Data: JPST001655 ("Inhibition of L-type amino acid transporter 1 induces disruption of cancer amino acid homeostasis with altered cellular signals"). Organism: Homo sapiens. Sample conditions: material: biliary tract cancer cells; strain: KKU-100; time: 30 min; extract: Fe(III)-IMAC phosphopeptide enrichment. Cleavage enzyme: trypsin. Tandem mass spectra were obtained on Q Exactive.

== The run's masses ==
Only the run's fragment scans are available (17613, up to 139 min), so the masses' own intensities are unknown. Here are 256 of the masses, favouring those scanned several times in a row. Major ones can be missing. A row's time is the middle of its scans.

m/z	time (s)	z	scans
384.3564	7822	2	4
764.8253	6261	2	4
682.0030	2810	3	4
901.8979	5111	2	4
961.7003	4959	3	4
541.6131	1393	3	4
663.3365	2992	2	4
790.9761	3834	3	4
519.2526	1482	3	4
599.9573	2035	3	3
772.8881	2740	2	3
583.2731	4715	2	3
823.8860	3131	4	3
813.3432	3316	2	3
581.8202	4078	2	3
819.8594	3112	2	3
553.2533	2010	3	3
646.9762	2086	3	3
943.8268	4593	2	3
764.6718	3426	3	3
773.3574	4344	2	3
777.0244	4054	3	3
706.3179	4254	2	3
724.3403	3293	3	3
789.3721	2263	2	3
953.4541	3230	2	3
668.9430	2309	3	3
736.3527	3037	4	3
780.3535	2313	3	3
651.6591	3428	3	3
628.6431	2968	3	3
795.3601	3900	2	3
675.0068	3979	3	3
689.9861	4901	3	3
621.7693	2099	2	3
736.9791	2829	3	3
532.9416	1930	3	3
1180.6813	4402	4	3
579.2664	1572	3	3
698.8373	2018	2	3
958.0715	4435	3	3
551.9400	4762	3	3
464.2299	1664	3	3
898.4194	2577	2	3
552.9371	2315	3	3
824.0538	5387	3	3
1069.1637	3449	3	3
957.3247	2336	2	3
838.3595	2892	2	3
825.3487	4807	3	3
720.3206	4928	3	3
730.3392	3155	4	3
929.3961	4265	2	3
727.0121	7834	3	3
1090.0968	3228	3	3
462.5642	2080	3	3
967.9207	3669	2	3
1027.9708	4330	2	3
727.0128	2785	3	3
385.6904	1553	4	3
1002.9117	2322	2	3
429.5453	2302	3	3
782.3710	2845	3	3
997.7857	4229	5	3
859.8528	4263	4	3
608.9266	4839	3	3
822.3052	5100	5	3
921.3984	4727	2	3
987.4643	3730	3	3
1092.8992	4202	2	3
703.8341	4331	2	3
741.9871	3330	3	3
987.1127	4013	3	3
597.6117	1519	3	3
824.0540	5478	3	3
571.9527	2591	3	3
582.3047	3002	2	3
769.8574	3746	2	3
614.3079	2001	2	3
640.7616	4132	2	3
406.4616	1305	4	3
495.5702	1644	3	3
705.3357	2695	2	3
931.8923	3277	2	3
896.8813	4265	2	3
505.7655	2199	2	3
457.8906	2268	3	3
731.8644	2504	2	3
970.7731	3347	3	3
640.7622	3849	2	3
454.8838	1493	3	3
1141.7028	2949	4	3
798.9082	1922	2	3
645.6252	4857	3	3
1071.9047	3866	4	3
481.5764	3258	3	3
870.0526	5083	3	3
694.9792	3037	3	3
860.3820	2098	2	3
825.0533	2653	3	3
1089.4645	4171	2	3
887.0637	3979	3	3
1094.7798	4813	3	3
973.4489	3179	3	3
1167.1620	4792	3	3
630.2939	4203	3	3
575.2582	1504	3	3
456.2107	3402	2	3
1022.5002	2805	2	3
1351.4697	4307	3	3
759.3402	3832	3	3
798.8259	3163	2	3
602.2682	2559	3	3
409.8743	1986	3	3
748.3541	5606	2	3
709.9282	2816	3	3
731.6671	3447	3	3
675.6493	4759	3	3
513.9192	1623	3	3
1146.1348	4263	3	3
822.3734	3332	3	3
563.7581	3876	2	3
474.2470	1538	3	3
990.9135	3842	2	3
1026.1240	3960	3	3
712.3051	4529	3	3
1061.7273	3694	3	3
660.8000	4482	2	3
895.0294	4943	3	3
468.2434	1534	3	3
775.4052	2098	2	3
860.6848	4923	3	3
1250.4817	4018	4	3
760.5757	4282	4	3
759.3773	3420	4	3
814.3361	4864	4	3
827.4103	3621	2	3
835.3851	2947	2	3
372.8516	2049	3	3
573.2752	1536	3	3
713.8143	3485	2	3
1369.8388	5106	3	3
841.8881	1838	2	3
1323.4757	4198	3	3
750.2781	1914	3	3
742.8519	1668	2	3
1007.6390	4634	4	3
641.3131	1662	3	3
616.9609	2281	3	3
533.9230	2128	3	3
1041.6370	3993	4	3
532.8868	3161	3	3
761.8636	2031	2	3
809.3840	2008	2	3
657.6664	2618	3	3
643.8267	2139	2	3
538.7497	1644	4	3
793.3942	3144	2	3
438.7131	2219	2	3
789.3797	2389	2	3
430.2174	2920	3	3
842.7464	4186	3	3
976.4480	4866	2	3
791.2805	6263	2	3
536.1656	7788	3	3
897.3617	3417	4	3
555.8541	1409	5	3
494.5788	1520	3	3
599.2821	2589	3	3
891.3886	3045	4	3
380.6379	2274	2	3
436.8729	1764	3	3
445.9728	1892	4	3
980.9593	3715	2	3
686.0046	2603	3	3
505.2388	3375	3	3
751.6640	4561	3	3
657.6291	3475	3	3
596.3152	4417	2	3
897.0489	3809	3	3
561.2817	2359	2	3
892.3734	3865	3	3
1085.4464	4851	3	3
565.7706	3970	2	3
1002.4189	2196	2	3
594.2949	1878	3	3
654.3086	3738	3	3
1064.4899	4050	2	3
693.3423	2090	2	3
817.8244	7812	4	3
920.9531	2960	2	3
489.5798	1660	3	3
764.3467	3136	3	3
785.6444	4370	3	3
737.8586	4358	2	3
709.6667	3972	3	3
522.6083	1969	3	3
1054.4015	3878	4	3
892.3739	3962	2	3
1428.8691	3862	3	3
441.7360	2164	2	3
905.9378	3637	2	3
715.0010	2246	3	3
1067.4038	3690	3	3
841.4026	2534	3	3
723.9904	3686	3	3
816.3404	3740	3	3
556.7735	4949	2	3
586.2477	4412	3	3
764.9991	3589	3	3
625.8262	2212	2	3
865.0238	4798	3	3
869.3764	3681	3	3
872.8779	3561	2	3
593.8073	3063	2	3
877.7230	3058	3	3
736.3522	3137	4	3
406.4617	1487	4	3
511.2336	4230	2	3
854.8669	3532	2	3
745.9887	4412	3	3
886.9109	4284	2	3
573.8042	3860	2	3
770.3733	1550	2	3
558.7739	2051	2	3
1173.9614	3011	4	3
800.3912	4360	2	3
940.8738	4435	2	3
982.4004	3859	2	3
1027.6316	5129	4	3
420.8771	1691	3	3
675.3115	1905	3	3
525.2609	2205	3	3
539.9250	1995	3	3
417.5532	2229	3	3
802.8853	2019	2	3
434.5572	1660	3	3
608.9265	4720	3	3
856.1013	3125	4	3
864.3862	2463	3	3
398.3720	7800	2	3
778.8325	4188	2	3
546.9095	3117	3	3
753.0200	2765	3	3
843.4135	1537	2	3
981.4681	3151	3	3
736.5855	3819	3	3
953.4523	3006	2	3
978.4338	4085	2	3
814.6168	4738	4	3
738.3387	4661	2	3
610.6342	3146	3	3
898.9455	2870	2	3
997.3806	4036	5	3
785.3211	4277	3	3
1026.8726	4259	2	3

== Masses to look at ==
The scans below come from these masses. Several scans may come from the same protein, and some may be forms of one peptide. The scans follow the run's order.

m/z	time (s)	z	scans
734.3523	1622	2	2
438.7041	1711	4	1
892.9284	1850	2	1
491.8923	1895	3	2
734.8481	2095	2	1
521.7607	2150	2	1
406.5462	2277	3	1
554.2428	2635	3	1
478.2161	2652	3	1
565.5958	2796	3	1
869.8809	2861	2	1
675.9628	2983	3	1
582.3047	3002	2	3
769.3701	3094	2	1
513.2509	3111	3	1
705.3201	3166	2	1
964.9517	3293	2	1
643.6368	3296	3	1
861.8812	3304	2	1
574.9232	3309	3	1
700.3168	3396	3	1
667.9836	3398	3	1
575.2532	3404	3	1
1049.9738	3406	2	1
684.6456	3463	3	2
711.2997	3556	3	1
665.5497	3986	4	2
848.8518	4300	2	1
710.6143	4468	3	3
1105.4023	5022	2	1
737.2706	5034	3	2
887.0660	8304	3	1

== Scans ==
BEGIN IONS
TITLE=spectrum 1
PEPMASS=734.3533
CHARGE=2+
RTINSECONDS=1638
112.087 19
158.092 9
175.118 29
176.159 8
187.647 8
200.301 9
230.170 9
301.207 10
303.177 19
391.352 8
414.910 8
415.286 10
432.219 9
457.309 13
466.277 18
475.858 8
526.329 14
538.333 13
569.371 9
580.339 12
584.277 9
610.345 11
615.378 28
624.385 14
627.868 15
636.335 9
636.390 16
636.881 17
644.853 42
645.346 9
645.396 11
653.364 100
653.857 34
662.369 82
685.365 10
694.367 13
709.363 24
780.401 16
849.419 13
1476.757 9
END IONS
Interpreted peaks:
175.12 y1
303.18 y3
432.22 y4
301.21 b1
457.31 b2
158.09 y1-17
709.36 y7-64
780.40 y8-64
526.33 b3-98
685.37 parent-98^2
112.09 R-17 immonium
230.17 intact tag
Suggested sequence: [TMT6plex]-ARS[Phospho]APPM[Oxidation]EGAR
Probability: 99%
Runners-up: none close
Protein: Prostate tumor-overexpressed gene 1 protein (PTOV1, Q86YD1)

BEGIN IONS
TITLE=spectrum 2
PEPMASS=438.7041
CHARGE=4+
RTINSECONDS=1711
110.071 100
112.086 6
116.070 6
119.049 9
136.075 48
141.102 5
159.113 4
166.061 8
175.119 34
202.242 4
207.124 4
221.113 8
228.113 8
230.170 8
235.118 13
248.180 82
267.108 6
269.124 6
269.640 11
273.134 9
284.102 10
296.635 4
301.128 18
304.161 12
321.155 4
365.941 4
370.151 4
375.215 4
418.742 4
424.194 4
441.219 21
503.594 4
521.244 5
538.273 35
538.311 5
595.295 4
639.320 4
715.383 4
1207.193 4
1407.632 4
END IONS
Interpreted peaks:
175.12 y1
304.16 y2
441.22 y3
221.11 y3^2
538.27 y4
269.64 y4^2
639.32 y5
424.19 y3-17
521.24 y4-17
207.12 internal PH-28
235.12 internal PH
267.11 internal HE
110.07 H immonium
112.09 R-17 immonium
136.08 Y immonium
230.17 intact tag
Suggested sequence: [TMT6plex]-YHS[Phospho]VSTETPHER
Probability: 30%
Runners-up: [TMT6plex]-Y[Phospho]HSVSTETPHER (confidence 25%); [TMT6plex]-YHSVS[Phospho]TETPHER (confidence 20%); [TMT6plex]-YHSVST[Phospho]ETPHER (confidence 15%)
Protein: TBC1 domain family member 1 (TBC1D1, Q86TI0)

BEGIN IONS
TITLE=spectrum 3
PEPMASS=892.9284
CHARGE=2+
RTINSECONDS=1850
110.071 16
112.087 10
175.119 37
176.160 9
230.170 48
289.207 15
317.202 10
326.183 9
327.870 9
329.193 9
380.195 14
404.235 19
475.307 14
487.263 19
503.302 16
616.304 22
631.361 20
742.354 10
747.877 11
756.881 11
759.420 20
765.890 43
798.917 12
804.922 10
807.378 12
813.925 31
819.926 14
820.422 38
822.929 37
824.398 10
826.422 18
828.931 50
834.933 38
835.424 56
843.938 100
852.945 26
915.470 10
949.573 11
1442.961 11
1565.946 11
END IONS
Interpreted peaks:
175.12 y1
487.26 y5
616.30 y6
317.20 b1
404.24 b2
503.30 b3
631.36 b4
759.42 b6
326.18 y3-17
915.47 b8-98
756.88 b14-98^2
289.21 a1
475.31 a3
843.94 parent-98^2
112.09 R-17 immonium
230.17 intact tag
Suggested sequence: [TMT6plex]-SSVQGASS[Phospho]REGSPAR
Probability: 60%
Runners-up: [TMT6plex]-SSVQGAS[Phospho]SREGSPAR (confidence 40%)
Protein: BAG family molecular chaperone regulator 3 (BAG3, O95817)

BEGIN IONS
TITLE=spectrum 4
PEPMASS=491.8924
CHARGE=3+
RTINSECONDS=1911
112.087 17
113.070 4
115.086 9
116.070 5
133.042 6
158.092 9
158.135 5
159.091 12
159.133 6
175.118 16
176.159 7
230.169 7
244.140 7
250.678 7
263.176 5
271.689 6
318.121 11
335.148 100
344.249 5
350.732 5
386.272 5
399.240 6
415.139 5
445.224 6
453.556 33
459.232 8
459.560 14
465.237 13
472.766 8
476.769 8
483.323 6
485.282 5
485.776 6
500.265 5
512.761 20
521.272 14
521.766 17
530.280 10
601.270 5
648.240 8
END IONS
Interpreted peaks:
175.12 y1
335.15 y2
386.27 b1
271.69 b2^2
158.09 y1-17
318.12 y2-17
648.24 y5-98
263.18 b2-17^2
399.24 b4-98^2
521.27 b6-98^2
459.23 parent-98^3
112.09 R-17 immonium
133.04 C(cam) immonium
159.09 W immonium
230.17 intact tag
Suggested sequence: [TMT6plex]-RRWS[Phospho]EDC[Carbamidomethyl]R
Probability: 99%
Runners-up: none close
Protein: ETS domain-containing transcription factor ERF (ERF, P50548)

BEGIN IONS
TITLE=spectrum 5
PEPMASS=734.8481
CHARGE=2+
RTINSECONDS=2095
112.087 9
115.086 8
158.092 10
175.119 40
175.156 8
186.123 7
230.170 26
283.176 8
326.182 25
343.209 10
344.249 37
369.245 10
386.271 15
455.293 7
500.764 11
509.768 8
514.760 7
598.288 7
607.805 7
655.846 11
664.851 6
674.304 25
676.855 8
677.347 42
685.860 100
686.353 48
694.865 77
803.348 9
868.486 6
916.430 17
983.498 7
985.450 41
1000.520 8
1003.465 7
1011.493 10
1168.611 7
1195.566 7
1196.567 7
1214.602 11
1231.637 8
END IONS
Interpreted peaks:
175.12 y1
343.21 y3
674.30 y7
803.35 y8
916.43 y9
386.27 b1
158.09 y1-17
326.18 y3-17
985.45 y10-98
455.29 b2-98
868.49 b7-98
514.76 b8-98^2
685.86 parent-98^2
112.09 R-17 immonium
230.17 intact tag
Suggested sequence: [TMT6plex]-RS[Phospho]LEGGGC[Carbamidomethyl]PAR
Probability: 99%
Runners-up: none close
Protein: FH1/FH2 domain-containing protein 1 (FHOD1, Q9Y613)

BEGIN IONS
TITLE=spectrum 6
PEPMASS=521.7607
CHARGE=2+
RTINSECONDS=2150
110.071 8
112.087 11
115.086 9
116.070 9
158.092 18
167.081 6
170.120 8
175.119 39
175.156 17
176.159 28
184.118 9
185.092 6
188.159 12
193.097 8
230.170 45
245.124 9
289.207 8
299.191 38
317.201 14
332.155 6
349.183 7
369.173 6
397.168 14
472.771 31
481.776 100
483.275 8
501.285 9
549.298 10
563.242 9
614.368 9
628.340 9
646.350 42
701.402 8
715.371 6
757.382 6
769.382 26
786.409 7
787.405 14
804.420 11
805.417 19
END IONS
Interpreted peaks:
175.12 y1
349.18 y3
549.30 y5
646.35 y6
397.17 b1
158.09 y1-17
245.12 y2-17
332.16 y3-17
628.34 y6-18
483.28 b3-98
563.24 b3-18
369.17 a1
472.77 parent-98^2
112.09 R-17 immonium
230.17 intact tag
Suggested sequence: [TMT6plex]-S[Phospho]PSLSSR
Probability: 99%
Runners-up: none close
Protein: CAP-Gly domain-containing linker protein 4 (CLIP4, Q8N3C7)

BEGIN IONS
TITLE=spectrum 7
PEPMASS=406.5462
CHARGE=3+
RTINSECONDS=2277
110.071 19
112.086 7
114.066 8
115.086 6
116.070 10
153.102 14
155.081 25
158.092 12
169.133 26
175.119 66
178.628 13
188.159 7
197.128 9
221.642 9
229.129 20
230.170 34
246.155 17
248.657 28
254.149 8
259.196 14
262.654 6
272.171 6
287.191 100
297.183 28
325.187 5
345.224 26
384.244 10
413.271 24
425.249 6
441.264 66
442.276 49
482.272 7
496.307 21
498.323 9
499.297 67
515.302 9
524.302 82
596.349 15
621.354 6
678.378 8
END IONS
Interpreted peaks:
175.12 y1
246.16 y2
345.22 y3
442.28 y4
221.64 y4^2
499.30 y5
596.35 y6
287.19 b1
384.24 b2
441.26 b3
158.09 y1-17
229.13 y2-17
425.25 y4-17
482.27 y5-17
524.30 b4-98
621.35 b5-98
678.38 b6-98
259.20 a1
413.27 a3
155.08 internal PG
169.13 internal PV-28
197.13 internal PV
254.15 internal GPV
325.19 internal GPVA
112.09 R-17 immonium
230.17 intact tag
Suggested sequence: [TMT6plex]-GPGT[Phospho]PGPVAR
Probability: 99%
Runners-up: none close
Protein: ADP-ribosylation factor-like protein 6-interacting protein 6 (ARL6IP6, Q8N6S5)

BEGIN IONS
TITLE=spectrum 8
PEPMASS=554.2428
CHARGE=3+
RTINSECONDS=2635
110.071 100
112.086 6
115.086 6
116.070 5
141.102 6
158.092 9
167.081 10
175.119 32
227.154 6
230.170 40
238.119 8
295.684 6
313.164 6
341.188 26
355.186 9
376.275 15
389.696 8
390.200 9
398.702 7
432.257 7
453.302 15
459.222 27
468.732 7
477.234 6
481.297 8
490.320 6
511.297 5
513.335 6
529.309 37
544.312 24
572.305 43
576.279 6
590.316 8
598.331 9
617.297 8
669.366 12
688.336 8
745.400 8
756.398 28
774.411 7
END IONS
Interpreted peaks:
175.12 y1
432.26 y4
529.31 y5
390.20 b1
158.09 y1-17
511.30 y5-18
598.33 y6-98
669.37 y7-98
756.40 y8-98
459.22 b2-98
572.31 b3-98
355.19 b4-98^2
398.70 b5-98^2
110.07 H immonium
112.09 R-17 immonium
230.17 intact tag
Suggested sequence: [TMT6plex]-C[Carbamidomethyl]S[Phospho]LHSAS[Phospho]PASVR
Probability: 95%
Runners-up: none close
Protein: NHS-like protein 3 (NHSL3, Q9P206)

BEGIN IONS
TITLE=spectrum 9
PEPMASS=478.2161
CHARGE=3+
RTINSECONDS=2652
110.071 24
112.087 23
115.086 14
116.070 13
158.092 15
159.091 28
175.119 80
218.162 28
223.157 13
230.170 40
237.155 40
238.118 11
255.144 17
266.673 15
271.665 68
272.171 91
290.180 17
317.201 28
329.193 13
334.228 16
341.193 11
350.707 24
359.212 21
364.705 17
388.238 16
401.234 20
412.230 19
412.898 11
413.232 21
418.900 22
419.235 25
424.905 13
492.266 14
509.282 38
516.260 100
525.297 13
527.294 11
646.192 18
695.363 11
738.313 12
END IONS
Interpreted peaks:
175.12 y1
272.17 y2
317.20 b1
237.16 b2^2
158.09 y1-17
255.14 y2-17
341.19 y3-98
412.23 y4-98
509.28 y5-98
695.36 y6-98
271.67 b3-98^2
364.71 b4-98^2
413.23 b5-98^2
112.09 R-17 immonium
159.09 W immonium
230.17 intact tag
Suggested sequence: [TMT6plex]-SRS[Phospho]WPAS[Phospho]PR
Probability: 98%
Runners-up: none close
Protein: Prostate tumor-overexpressed gene 1 protein (PTOV1, Q86YD1)

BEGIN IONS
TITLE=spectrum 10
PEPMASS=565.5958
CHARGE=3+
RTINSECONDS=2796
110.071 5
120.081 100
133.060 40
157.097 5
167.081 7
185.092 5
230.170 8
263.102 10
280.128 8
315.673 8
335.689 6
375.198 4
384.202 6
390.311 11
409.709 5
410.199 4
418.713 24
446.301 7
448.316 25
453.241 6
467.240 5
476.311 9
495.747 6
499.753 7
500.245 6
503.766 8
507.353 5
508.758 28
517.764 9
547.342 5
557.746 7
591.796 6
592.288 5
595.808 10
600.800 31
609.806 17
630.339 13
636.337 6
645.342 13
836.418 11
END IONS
Interpreted peaks:
133.06 y1
280.13 y2
630.34 b3
315.67 b3^2
384.20 b4^2
263.10 y2-17
375.20 b4-18^2
836.42 b5-98
418.71 b5-98^2
467.24 b6-98^2
517.76 b7-98^2
557.75 b7-18^2
609.81 b9-98^2
157.10 internal PS-28
167.08 internal PS-18
185.09 internal PS
110.07 H immonium
120.08 F immonium
230.17 intact tag
Suggested sequence: [TMT6plex]-ERDHS[Phospho]PTPSVFN
Probability: 70%
Runners-up: none close
Protein: Pre-mRNA 3'-end-processing factor FIP1 (FIP1L1, Q6UN15), if the peptide is right

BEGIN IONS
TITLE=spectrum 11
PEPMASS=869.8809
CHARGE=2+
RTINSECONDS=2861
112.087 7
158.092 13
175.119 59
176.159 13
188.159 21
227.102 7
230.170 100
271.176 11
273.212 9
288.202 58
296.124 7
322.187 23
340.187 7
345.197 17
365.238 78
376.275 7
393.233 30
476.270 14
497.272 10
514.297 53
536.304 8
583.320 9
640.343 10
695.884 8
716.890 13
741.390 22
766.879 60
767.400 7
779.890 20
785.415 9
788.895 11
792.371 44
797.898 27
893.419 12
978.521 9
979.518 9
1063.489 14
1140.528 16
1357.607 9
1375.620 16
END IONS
Interpreted peaks:
175.12 y1
288.20 y2
514.30 y4
393.23 b1
158.09 y1-17
271.18 y2-17
497.27 y4-17
583.32 y5-98
785.42 y7-98
476.27 b2-64
792.37 b5-64
893.42 b6-64
365.24 a1
340.19 internal PEL
112.09 R-17 immonium
230.17 intact tag
Suggested sequence: [TMT6plex]-YM[Oxidation]NSDTTS[Phospho]PELR
Probability: 85%
Runners-up: [TMT6plex]-YM[Oxidation]NSDT[Phospho]TSPELR (confidence 5%)
Protein: Paired amphipathic helix protein Sin3a (SIN3A, Q96ST3)

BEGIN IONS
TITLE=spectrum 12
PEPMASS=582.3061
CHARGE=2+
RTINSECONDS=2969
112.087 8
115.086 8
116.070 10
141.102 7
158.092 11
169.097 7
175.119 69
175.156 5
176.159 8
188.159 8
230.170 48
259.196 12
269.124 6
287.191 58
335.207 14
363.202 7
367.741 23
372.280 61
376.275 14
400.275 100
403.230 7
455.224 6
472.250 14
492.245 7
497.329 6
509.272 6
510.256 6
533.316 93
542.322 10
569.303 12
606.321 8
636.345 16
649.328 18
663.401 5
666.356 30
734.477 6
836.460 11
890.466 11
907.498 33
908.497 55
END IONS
Interpreted peaks:
175.12 y1
403.23 y3
287.19 b1
400.28 b2
497.33 b3
158.09 y1-17
472.25 y4-98
569.30 y5-98
666.36 y6-98
663.40 b5-98
259.20 a1
372.28 a2
533.32 parent-98^2
112.09 R-17 immonium
230.17 intact tag
Suggested sequence: [TMT6plex]-GLPPS[Phospho]VER
Probability: 99%
Runners-up: none close
Protein: RNA binding motif protein, X-linked-like-1 (RBMXL1, Q96E39)

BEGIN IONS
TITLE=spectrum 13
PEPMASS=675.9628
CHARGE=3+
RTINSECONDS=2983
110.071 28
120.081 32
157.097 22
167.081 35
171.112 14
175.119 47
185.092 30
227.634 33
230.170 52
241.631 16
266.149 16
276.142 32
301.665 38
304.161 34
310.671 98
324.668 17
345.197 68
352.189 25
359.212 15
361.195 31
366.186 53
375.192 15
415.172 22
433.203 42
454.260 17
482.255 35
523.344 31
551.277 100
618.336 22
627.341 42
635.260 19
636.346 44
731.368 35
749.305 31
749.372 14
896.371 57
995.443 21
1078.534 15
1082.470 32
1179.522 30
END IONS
Interpreted peaks:
175.12 y1
304.16 y2
433.20 y3
635.26 y5
749.31 y6
896.37 y7
995.44 y8
1082.47 y9
1179.52 y10
345.20 b1
482.26 b2
241.63 b2^2
551.28 b3-98
276.14 b3-98^2
324.67 b4-98^2
749.37 b5-98
375.19 b5-98^2
415.17 b5-18^2
454.26 a2
157.10 internal PS-28
167.08 internal PS-18
185.09 internal PS
110.07 H immonium
120.08 F immonium
230.17 intact tag
Suggested sequence: [TMT6plex]-DHS[Phospho]PTPSVFNSDEER
Probability: 99%
Runners-up: none close
Protein: Pre-mRNA 3'-end-processing factor FIP1 (FIP1L1, Q6UN15)

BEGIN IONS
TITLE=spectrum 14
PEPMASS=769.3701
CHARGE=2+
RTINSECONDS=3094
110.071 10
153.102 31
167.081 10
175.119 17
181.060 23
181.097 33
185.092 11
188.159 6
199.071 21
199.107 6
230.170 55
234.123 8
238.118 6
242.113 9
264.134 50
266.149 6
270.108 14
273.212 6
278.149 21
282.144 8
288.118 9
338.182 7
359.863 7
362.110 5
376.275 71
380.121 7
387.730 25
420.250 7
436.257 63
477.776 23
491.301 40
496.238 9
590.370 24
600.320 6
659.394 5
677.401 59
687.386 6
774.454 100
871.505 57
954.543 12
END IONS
Interpreted peaks:
376.28 y1
491.30 y2
590.37 y3
677.40 y4
774.45 y5
871.51 y6
436.26 y6^2
288.12 b3
659.39 y4-18
954.54 y7-98
477.78 y7-98^2
199.07 b2-18
270.11 b3-18
167.08 internal PS-18
181.10 internal PT-18
185.09 internal PS
199.11 internal PT
264.13 internal PPS-18
282.14 internal PPS
362.11 internal PTT[Phospho]-18
380.12 internal PTT[Phospho]
496.24 internal PPSVD
230.17 intact tag
Suggested sequence: [Acetyl]-SSAPTT[Phospho]PPSVDK[TMT6plex]
Probability: 95%
Runners-up: none close
Protein: Serine/threonine-protein phosphatase 2A 56 kDa regulatory subunit epsilon isoform (PPP2R5E, Q16537)

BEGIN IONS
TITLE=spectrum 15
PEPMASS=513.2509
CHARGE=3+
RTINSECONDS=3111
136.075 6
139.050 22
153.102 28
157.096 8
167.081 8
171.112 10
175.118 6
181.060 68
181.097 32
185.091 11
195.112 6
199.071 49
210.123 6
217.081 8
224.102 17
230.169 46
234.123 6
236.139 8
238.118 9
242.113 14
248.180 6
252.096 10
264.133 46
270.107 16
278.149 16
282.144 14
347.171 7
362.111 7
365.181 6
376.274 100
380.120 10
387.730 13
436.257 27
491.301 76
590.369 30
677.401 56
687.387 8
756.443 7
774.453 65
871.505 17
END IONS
Same neutral mass as scan 14, at another charge and at about the same time. Recurring here: that scan's y1, y2, y3, y4, y5, y6 and y6^2.
Interpreted peaks:
376.27 y1
491.30 y2
590.37 y3
677.40 y4
774.45 y5
387.73 y5^2
871.51 y6
436.26 y6^2
217.08 b2
756.44 y5-18
199.07 b2-18
270.11 b3-18
157.10 internal PS-28
167.08 internal PS-18
185.09 internal PS
195.11 internal PP
264.13 internal PPS-18
282.14 internal PPS
362.11 internal PTT[Phospho]-18
380.12 internal PTT[Phospho]
230.17 intact tag
Suggested sequence: [Acetyl]-SSAPTT[Phospho]PPSVDK[TMT6plex]
Probability: 55%
Runners-up: [Acetyl]-SSAPT[Phospho]TPPSVDK[TMT6plex] (confidence 20%); [Acetyl]-SS[Phospho]APTTPPSVDK[TMT6plex] (confidence 15%); [Acetyl]-S[Phospho]SAPTTPPSVDK[TMT6plex] (confidence 5%)
Protein: Serine/threonine-protein phosphatase 2A 56 kDa regulatory subunit epsilon isoform (PPP2R5E, Q16537)

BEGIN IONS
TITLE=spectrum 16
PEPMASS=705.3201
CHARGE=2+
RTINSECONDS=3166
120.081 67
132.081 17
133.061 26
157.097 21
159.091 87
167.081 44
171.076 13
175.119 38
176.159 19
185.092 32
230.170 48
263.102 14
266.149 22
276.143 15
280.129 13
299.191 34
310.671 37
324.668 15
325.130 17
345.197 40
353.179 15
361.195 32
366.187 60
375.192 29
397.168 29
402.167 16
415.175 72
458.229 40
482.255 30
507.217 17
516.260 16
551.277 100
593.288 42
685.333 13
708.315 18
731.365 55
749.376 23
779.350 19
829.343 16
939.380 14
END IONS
Relative to scan 13, the neutral mass is about 616.24 Da lighter. Shared peaks include that scan's b1 and b2. Moved by the same mass: that scan's y6 to 133.06 (y1 here), y7 to 280.13 (y2 here).
Interpreted peaks:
133.06 y1
280.13 y2
345.20 b1
482.26 b2
263.10 y2-17
551.28 b3-98
749.38 b5-98
829.34 b5-18
375.19 b5-98^2
415.18 b5-18^2
507.22 b7-18^2
120.08 F immonium
230.17 intact tag
Suggested sequence: [TMT6plex]-DHS[Phospho]PTPSVFN
Probability: 60%
Runners-up: none close
Protein: Pre-mRNA 3'-end-processing factor FIP1 (FIP1L1, Q6UN15), if the peptide is right

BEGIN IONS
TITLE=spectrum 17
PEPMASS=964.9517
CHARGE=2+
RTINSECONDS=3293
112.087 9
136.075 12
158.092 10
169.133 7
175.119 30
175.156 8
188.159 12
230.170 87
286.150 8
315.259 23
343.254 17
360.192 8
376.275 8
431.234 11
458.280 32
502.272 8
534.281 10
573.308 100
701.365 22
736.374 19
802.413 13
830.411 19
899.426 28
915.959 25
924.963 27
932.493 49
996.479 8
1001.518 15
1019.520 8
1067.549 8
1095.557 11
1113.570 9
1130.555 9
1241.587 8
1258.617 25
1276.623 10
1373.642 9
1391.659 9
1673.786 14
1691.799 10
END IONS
Interpreted peaks:
175.12 y1
431.23 y3
502.27 y4
736.37 y6
932.49 y8
343.25 b1
458.28 b2
573.31 b3
701.37 b4
830.41 b5
158.09 y1-17
286.15 y2-17
1001.52 y9-98
1130.56 y10-98
1373.64 y12-98
899.43 b6-98
996.48 b7-98
1095.56 b8-98
1258.62 b9-98
315.26 a1
802.41 a5
915.96 parent-98^2
360.19 internal PVY
112.09 R-17 immonium
136.08 Y immonium
230.17 intact tag
Suggested sequence: [TMT6plex]-LDDQES[Phospho]PVYAAQQR
Probability: 98%
Runners-up: none close
Protein: Paired amphipathic helix protein Sin3a (SIN3A, Q96ST3)

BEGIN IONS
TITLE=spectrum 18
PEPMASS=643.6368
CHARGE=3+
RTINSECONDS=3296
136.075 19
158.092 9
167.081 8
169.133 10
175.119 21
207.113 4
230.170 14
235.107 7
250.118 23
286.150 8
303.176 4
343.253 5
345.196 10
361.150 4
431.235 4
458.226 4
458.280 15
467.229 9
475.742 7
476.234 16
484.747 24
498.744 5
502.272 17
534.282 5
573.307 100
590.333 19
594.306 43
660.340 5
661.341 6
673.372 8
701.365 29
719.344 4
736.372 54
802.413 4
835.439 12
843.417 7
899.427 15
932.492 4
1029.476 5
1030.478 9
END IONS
The same neutral mass as scan 17, in a different charge state and at about the same time. Recurring here: that scan's b2, b3, b4, y1, y3, y4, y6 and y8.
Interpreted peaks:
175.12 y1
303.18 y2
431.24 y3
502.27 y4
736.37 y6
835.44 y7
932.49 y8
343.25 b1
458.28 b2
573.31 b3
701.37 b4
158.09 y1-17
286.15 y2-17
719.34 y6-17
899.43 b6-98
673.37 a4
207.11 internal YA-28
235.11 internal YA
136.08 Y immonium
230.17 intact tag
Suggested sequence: [TMT6plex]-LDDQES[Phospho]PVYAAQQR
Probability: 99%
Runners-up: none close
Protein: Paired amphipathic helix protein Sin3a (SIN3A, Q96ST3)

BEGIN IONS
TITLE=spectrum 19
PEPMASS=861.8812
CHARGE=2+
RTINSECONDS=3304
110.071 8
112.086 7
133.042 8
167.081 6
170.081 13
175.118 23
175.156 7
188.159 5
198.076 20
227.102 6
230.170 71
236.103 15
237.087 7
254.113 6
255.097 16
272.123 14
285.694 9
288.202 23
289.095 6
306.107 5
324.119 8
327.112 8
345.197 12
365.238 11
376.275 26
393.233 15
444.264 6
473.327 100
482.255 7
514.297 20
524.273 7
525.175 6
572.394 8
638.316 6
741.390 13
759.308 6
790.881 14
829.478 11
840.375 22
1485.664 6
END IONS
Against scan 11, the neutral mass is about 16.00 Da lighter. Shared peaks include scan 11's b1, y1, y2 and y4.
Interpreted peaks:
175.12 y1
288.20 y2
514.30 y4
393.23 b1
524.27 b2
638.32 b3
840.38 b5
365.24 a1
112.09 R-17 immonium
230.17 intact tag
Suggested sequence: [TMT6plex]-YMNSDTTS[Phospho]PELR
Probability: 70%
Runners-up: [TMT6plex]-YMNSDT[Phospho]TSPELR (confidence 15%); [TMT6plex]-YMNSDTT[Phospho]SPELR (confidence 15%)
Protein: Paired amphipathic helix protein Sin3a (SIN3A, Q96ST3)

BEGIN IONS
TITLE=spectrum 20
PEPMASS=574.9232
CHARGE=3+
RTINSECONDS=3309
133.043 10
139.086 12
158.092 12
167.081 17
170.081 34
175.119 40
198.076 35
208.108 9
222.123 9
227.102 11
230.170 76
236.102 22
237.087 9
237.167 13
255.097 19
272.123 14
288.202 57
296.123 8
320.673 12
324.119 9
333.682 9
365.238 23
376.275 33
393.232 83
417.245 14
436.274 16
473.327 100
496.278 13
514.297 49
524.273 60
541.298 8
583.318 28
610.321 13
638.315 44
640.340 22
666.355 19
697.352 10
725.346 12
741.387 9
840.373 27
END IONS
Relative to scan 11, the neutral mass is about 16.00 Da lighter. Shared peaks include that scan's b1, y1, y2 and y4.
Interpreted peaks:
175.12 y1
288.20 y2
417.25 y3
514.30 y4
393.23 b1
524.27 b2
638.32 b3
725.35 b4
840.37 b5
158.09 y1-17
583.32 y5-98
365.24 a1
496.28 a2
610.32 a3
697.35 a4
227.10 internal PE
230.17 intact tag
Suggested sequence: [TMT6plex]-YMNSDTTS[Phospho]PELR
Probability: 95%
Runners-up: none close
Protein: Paired amphipathic helix protein Sin3a (SIN3A, Q96ST3)

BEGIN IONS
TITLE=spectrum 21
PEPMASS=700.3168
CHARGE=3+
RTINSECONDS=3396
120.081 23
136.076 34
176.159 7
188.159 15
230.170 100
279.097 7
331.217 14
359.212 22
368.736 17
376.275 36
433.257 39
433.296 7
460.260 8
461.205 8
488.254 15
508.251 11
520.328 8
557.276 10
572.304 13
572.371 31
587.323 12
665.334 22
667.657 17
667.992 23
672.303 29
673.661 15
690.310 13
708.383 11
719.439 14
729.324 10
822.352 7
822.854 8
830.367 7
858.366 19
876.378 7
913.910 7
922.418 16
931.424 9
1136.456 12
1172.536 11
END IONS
Interpreted peaks:
376.28 y1
368.74 y4^2
433.26 y5^2
572.30 y7^2
665.33 y9^2
359.21 b1
488.25 b2
572.37 y3-17
719.44 y4-17
557.28 b3-98
672.30 b4-98
729.32 b5-98
858.37 b6-98
1136.46 b8-98
331.22 a1
460.26 a2
667.66 parent-98^3
279.10 internal YD
120.08 F immonium
136.08 Y immonium
230.17 intact tag
667.99 parent-98^3 isotope
Suggested sequence: [TMT6plex]-EES[Phospho]DGEYDEFGRK[TMT6plex]
Probability: 99%
Runners-up: none close
Protein: Zinc finger Ran-binding domain-containing protein 2 (ZRANB2, O95218)

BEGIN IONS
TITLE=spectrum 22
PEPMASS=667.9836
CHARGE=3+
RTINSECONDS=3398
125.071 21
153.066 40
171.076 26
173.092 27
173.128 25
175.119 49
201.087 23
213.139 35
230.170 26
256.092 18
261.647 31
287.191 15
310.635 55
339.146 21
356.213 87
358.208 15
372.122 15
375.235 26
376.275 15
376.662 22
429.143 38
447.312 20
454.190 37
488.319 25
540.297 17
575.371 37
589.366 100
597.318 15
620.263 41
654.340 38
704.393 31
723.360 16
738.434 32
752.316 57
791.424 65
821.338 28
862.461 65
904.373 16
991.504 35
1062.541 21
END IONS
Interpreted peaks:
175.12 y1
375.24 y3
488.32 y4
589.37 y5
704.39 y6
791.42 y7
862.46 y8
991.50 y9
1062.54 y10
287.19 b1
454.19 b2
752.32 b6
358.21 y3-17
356.21 b2-98
540.30 b4-98
620.26 b4-18
597.32 b5-98
654.34 b6-98
821.34 b7-18
173.09 internal TA
201.09 internal AE
230.17 intact tag
Suggested sequence: [TMT6plex]-GS[Phospho]PSGGSTAEASDTLSIR
Probability: 99%
Runners-up: none close
Protein: NHS-like protein 3 (NHSL3, Q9P206)

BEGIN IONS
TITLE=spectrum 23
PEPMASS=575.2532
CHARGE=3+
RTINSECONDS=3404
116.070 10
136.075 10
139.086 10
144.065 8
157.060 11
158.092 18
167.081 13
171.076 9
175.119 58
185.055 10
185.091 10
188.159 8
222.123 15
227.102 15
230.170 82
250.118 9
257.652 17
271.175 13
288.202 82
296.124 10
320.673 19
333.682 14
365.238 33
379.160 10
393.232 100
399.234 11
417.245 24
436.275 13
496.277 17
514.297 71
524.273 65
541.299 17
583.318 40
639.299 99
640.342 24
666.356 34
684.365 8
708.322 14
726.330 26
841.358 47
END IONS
Relative to scan 20, this peptide measures about 0.99 Da heavier. Recurring here: scan 20's b1, b2, y1, y2, y3 and y4. Moved by the same mass: that scan's b3 to 639.30.
Interpreted peaks:
175.12 y1
288.20 y2
417.25 y3
514.30 y4
257.65 y4^2
393.23 b1
524.27 b2
639.30 b3
158.09 y1-17
271.18 y2-17
399.23 y3-18
583.32 y5-18
684.37 y6-18
708.32 b4-98
365.24 a1
496.28 a2
167.08 internal SP-18
185.09 internal SP
227.10 internal PE
136.08 Y immonium
230.17 intact tag
Suggested sequence: [TMT6plex]-YMN[Deamidated]S[Phospho]DTTSPELR
Probability: 70%
Runners-up: none close
Protein: Paired amphipathic helix protein Sin3a (SIN3A, Q96ST3), if the peptide is right

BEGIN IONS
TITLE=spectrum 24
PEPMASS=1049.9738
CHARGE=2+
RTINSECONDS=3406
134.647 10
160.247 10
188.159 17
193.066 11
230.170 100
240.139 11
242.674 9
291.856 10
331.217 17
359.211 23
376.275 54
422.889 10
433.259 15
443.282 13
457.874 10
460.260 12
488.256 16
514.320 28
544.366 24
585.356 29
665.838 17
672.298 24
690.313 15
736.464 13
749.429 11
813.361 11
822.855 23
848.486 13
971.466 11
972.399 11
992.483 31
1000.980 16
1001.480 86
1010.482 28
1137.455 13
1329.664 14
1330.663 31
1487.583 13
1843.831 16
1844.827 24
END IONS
The same neutral mass as scan 21, in a different charge state and at about the same time. The peaks in common include scan 21's b1, b2 and y1.
Interpreted peaks:
376.28 y1
736.46 y4
1329.66 y9
359.21 b1
488.26 b2
848.49 y5-17
672.30 b4-98
331.22 a1
460.26 a2
1000.98 parent-98^2
230.17 intact tag
Suggested sequence: [TMT6plex]-EES[Phospho]DGEYDEFGRK[TMT6plex]
Probability: 65%
Runners-up: [TMT6plex]-EESDGEY[Phospho]DEFGRK[TMT6plex] (confidence 25%)
Protein: Zinc finger Ran-binding domain-containing protein 2 (ZRANB2, O95218)

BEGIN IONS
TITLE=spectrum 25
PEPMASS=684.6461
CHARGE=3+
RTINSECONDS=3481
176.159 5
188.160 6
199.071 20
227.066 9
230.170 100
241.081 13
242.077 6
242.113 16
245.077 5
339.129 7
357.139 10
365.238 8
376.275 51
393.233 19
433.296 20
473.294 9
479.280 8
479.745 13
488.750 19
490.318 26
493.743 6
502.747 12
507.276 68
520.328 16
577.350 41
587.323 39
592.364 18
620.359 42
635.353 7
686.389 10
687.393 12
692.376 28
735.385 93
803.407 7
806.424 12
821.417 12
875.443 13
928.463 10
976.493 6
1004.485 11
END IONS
Interpreted peaks:
376.28 y1
490.32 y2
577.35 y3
692.38 y4
821.42 y5
393.23 b1
507.28 b2
620.36 b3
735.39 b4
806.42 b5
473.29 y2-17
803.41 y5-18
875.44 b6-98
1004.49 b7-98
365.24 a1
479.28 a2
592.36 a3
227.07 internal ED-18
245.08 internal ED
230.17 intact tag
Suggested sequence: [TMT6plex]-YNLDAS[Phospho]EEEDSNK[TMT6plex]
Probability: 99%
Runners-up: none close
Protein: Zinc finger Ran-binding domain-containing protein 2 (ZRANB2, O95218)

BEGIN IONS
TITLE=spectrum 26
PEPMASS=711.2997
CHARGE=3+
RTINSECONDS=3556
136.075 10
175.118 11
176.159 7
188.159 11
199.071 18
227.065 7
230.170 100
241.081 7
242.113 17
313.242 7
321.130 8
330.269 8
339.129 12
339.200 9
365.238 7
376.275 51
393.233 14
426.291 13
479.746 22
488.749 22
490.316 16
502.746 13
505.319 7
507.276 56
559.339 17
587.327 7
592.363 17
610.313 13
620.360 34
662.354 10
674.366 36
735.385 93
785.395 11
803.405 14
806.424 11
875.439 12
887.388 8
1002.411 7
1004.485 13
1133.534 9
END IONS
Against scan 25, this peptide measures about 79.96 Da heavier. The peaks in common include scan 25's b1, b2, b3, b4, b5, y1 and y2.
Interpreted peaks:
376.28 y1
490.32 y2
393.23 b1
507.28 b2
620.36 b3
735.39 b4
806.42 b5
559.34 y3-98
674.37 y4-98
803.41 y5-98
875.44 b6-98
1004.49 b7-98
1133.53 b8-98
365.24 a1
592.36 a3
136.08 Y immonium
230.17 intact tag
Suggested sequence: [TMT6plex]-YNLDAS[Phospho]EEEDS[Phospho]NK[TMT6plex]
Probability: 99%
Runners-up: none close
Protein: Zinc finger Ran-binding domain-containing protein 2 (ZRANB2, O95218)

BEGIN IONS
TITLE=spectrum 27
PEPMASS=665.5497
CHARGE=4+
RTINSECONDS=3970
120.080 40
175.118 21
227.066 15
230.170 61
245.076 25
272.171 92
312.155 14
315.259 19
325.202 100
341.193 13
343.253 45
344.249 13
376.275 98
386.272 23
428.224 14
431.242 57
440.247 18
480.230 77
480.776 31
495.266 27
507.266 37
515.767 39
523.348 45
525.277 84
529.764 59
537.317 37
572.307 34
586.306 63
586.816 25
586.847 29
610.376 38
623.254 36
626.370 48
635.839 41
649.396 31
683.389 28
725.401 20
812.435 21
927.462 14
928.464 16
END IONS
Interpreted peaks:
175.12 y1
272.17 y2
623.25 y5
386.27 b1
480.23 b6^2
529.76 b7^2
586.31 b8^2
635.84 b9^2
341.19 y3-98
428.22 y4-98
525.28 y5-98
649.40 b4-98
325.20 b4-98^2
431.24 b6-98^2
480.78 b7-98^2
537.32 b8-98^2
586.85 b9-98^2
312.16 internal PDV
230.17 intact tag
Suggested sequence: [TMT6plex]-RPPS[Phospho]PDVIVLS[Phospho]DNEQPSS[Phospho]PR
Probability: 95%
Runners-up: none close
Protein: Transcriptional repressor p66-alpha (GATAD2A, Q86YP4)

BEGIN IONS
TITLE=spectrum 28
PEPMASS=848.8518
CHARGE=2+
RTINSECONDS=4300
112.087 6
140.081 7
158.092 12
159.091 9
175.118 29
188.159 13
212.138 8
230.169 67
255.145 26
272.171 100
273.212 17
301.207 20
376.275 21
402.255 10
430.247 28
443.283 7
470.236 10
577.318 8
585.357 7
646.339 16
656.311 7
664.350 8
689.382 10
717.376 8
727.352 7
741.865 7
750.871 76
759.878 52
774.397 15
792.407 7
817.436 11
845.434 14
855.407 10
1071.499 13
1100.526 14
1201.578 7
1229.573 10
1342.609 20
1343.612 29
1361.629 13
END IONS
Interpreted peaks:
175.12 y1
272.17 y2
301.21 b1
430.25 b2
577.32 b3
158.09 y1-17
255.15 y2-17
470.24 y4-98
656.31 y5-98
727.35 y6-98
855.41 y8-98
646.34 b4-98
717.38 b5-98
774.40 b6-98
845.43 b7-98
273.21 a1
402.26 a2
112.09 R-17 immonium
159.09 W immonium
230.17 intact tag
Suggested sequence: [TMT6plex]-AEFS[Phospho]AGAWS[Phospho]EPR
Probability: 99%
Runners-up: none close
Protein: ADP-ribosylation factor-like protein 6-interacting protein 6 (ARL6IP6, Q8N6S5)

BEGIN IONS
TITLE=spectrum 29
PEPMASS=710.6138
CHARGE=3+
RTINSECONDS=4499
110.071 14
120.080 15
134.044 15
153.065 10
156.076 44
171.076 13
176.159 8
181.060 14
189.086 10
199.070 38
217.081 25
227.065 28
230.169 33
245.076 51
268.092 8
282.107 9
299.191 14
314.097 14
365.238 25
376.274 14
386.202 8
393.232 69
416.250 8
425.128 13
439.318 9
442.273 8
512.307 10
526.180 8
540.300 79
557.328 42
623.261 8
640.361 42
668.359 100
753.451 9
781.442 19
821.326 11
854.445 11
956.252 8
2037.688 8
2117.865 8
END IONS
Interpreted peaks:
134.04 y1
393.23 b1
540.30 b2
668.36 b3
781.44 b4
245.08 y2-18
365.24 a1
512.31 a2
640.36 a3
753.45 a4
189.09 internal ES-28
199.07 internal ES-18
217.08 internal ES
120.08 F immonium
230.17 intact tag
Suggested sequence: [TMT6plex]-YFQIS[Phospho]QDEDESESED
Probability: 40%
Runners-up: [TMT6plex]-YFQISQDEDES[Phospho]ESED (confidence 30%); [TMT6plex]-YFQISQDEDESES[Phospho]ED (confidence 20%)
Protein: Ribosomal protein eL22-like (RPL22L1, Q6P5R6)

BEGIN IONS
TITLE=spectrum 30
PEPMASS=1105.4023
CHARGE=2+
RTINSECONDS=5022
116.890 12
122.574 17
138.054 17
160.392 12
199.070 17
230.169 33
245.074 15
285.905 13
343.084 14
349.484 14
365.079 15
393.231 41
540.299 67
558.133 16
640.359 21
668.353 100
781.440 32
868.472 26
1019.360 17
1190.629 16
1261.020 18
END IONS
Interpreted peaks:
393.23 b1
540.30 b2
668.35 b3
781.44 b4
868.47 b5
245.07 y2-18
640.36 a3
230.17 intact tag
Suggested sequence: [TMT6plex]-YFQISQDEDES[Phospho]ES[Phospho]ED
Probability: 75%
Runners-up: [TMT6plex]-YFQIS[Phospho]QDEDESES[Phospho]ED (confidence 5%); [TMT6plex]-YFQIS[Phospho]QDEDES[Phospho]ESED (confidence 5%)
Protein: Ribosomal protein eL22-like (RPL22L1, Q6P5R6)

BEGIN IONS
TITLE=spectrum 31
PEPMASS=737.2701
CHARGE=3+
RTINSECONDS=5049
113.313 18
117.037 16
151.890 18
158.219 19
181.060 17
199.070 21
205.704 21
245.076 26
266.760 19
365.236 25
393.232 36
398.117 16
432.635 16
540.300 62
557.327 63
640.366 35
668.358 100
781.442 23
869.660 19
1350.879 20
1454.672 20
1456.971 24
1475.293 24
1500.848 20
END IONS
Interpreted peaks:
393.23 b1
540.30 b2
668.36 b3
781.44 b4
245.08 y2-18
365.24 a1
640.37 a3
Suggested sequence: [TMT6plex]-YFQIS[Phospho]QDEDES[Phospho]ESED
Probability: 35%
Runners-up: [TMT6plex]-YFQIS[Phospho]QDEDESES[Phospho]ED (confidence 35%); [TMT6plex]-YFQISQDEDES[Phospho]ES[Phospho]ED (confidence 20%)
Protein: Ribosomal protein eL22-like (RPL22L1, Q6P5R6)

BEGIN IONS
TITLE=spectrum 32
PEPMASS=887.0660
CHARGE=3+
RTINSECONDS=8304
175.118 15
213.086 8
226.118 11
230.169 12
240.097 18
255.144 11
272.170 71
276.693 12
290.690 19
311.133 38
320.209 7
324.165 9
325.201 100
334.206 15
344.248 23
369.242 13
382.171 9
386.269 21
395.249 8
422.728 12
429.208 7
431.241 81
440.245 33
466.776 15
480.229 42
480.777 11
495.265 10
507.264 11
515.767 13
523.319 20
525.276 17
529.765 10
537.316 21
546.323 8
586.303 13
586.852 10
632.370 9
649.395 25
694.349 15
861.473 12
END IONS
Same neutral mass as scan 27, in a different charge state, but 72 min later. Recurring here: scan 27's b1, b6^2, b7^2, b8^2, y1 and y2.
Interpreted peaks:
175.12 y1
272.17 y2
386.27 b1
290.69 b3^2
480.23 b6^2
529.77 b7^2
586.30 b8^2
255.14 y2-17
525.28 y5-98
649.40 b4-98
325.20 b4-98^2
861.47 b6-98
431.24 b6-98^2
480.78 b7-98^2
537.32 b8-98^2
586.85 b9-98^2
213.09 internal PD
226.12 internal QP
230.17 intact tag
Suggested sequence: [TMT6plex]-RPPS[Phospho]PDVIVLS[Phospho]DNEQPSS[Phospho]PR
Probability: 75%
Runners-up: [TMT6plex]-RPPS[Phospho]PDVIVLS[Phospho]DNEQPS[Phospho]SPR (confidence 5%)
Protein: Transcriptional repressor p66-alpha (GATAD2A, Q86YP4), if the peptide is right

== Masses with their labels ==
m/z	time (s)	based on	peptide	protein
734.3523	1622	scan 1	[TMT6plex]-ARS[Phospho]APPM[Oxidation]EGAR	PTOV1
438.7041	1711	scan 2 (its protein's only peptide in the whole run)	[TMT6plex]-YHS[Phospho]VSTETPHER (site uncertain)	TBC1D1 (rests on one peptide)
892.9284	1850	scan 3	[TMT6plex]-SSVQGASS[Phospho]REGSPAR (site uncertain)	BAG3
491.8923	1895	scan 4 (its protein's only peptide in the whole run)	[TMT6plex]-RRWS[Phospho]EDC[Carbamidomethyl]R	ERF (rests on one peptide)
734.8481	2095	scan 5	[TMT6plex]-RS[Phospho]LEGGGC[Carbamidomethyl]PAR	FHOD1
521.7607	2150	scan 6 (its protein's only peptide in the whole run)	[TMT6plex]-S[Phospho]PSLSSR	CLIP4 (rests on one peptide)
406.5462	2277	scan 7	[TMT6plex]-GPGT[Phospho]PGPVAR	ARL6IP6
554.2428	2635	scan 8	[TMT6plex]-C[Carbamidomethyl]S[Phospho]LHSAS[Phospho]PASVR	NHSL3
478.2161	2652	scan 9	[TMT6plex]-SRS[Phospho]WPAS[Phospho]PR	PTOV1
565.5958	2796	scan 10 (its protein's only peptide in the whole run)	[TMT6plex]-ERDHS[Phospho]PTPSVFN (uncertain)	FIP1L1, if the peptide is right (rests on one peptide)
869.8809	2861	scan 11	[TMT6plex]-YM[Oxidation]NSDTTS[Phospho]PELR (site uncertain)	SIN3A
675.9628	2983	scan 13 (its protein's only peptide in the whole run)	[TMT6plex]-DHS[Phospho]PTPSVFNSDEER	FIP1L1 (rests on one peptide)
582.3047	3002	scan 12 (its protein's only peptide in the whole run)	[TMT6plex]-GLPPS[Phospho]VER	RBMXL1 (rests on one peptide)
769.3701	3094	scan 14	[Acetyl]-SSAPTT[Phospho]PPSVDK[TMT6plex]	PPP2R5E
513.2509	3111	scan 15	[Acetyl]-SSAPTT[Phospho]PPSVDK[TMT6plex] (site uncertain)	PPP2R5E
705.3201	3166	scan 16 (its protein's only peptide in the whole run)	[TMT6plex]-DHS[Phospho]PTPSVFN (uncertain)	FIP1L1, if the peptide is right (rests on one peptide)
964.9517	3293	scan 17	[TMT6plex]-LDDQES[Phospho]PVYAAQQR	SIN3A
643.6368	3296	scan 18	[TMT6plex]-LDDQES[Phospho]PVYAAQQR	SIN3A
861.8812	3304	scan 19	[TMT6plex]-YMNSDTTS[Phospho]PELR (site uncertain)	SIN3A
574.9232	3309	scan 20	[TMT6plex]-YMNSDTTS[Phospho]PELR	SIN3A
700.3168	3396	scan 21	[TMT6plex]-EES[Phospho]DGEYDEFGRK[TMT6plex]	ZRANB2
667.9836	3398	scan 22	[TMT6plex]-GS[Phospho]PSGGSTAEASDTLSIR	NHSL3
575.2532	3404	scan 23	[TMT6plex]-YMN[Deamidated]S[Phospho]DTTSPELR (uncertain)	SIN3A, if the peptide is right
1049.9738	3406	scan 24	[TMT6plex]-EES[Phospho]DGEYDEFGRK[TMT6plex] (site uncertain)	ZRANB2
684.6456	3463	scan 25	[TMT6plex]-YNLDAS[Phospho]EEEDSNK[TMT6plex]	ZRANB2
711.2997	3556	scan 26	[TMT6plex]-YNLDAS[Phospho]EEEDS[Phospho]NK[TMT6plex]	ZRANB2
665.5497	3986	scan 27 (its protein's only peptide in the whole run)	[TMT6plex]-RPPS[Phospho]PDVIVLS[Phospho]DNEQPSS[Phospho]PR	GATAD2A (rests on one peptide)
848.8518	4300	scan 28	[TMT6plex]-AEFS[Phospho]AGAWS[Phospho]EPR	ARL6IP6
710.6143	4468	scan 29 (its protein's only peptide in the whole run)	[TMT6plex]-YFQIS[Phospho]QDEDESESED (site uncertain)	RPL22L1 (rests on one peptide)
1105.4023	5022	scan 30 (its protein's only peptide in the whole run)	[TMT6plex]-YFQISQDEDES[Phospho]ES[Phospho]ED (site uncertain)	RPL22L1 (rests on one peptide)
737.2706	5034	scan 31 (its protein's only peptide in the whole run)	[TMT6plex]-YFQIS[Phospho]QDEDES[Phospho]ESED (site uncertain)	RPL22L1 (rests on one peptide)
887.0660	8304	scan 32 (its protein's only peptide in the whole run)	[TMT6plex]-RPPS[Phospho]PDVIVLS[Phospho]DNEQPSS[Phospho]PR (uncertain)	GATAD2A, if the peptide is right (rests on one peptide)

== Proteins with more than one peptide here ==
- Scans 1 and 9: 2 peptides of Prostate tumor-overexpressed gene 1 protein (PTOV1, Q86YD1). These scans cover residues 34-42 and 51-61 of its 416 residues.
- Scans 7 and 28: 2 peptides of ADP-ribosylation factor-like protein 6-interacting protein 6 (ARL6IP6, Q8N6S5). These scans cover residues 16-25 and 57-68 of its 226 residues.
- Scans 8 and 22: 2 peptides of NHS-like protein 3 (NHSL3, Q9P206). These scans cover residues 321-332 and 403-420 of its 1035 residues.
- Scans 11, 17, 18, 19 and 20: 2 peptides of Paired amphipathic helix protein Sin3a (SIN3A, Q96ST3). These scans cover residues 5-18 and 1105-1116 of its 1273 residues. Scan 23 may belong here too.
- Scans 21, 24, 25 and 26: 2 peptides of Zinc finger Ran-binding domain-containing protein 2 (ZRANB2, O95218). These scans cover residues 118-130 and 183-195 of its 330 residues.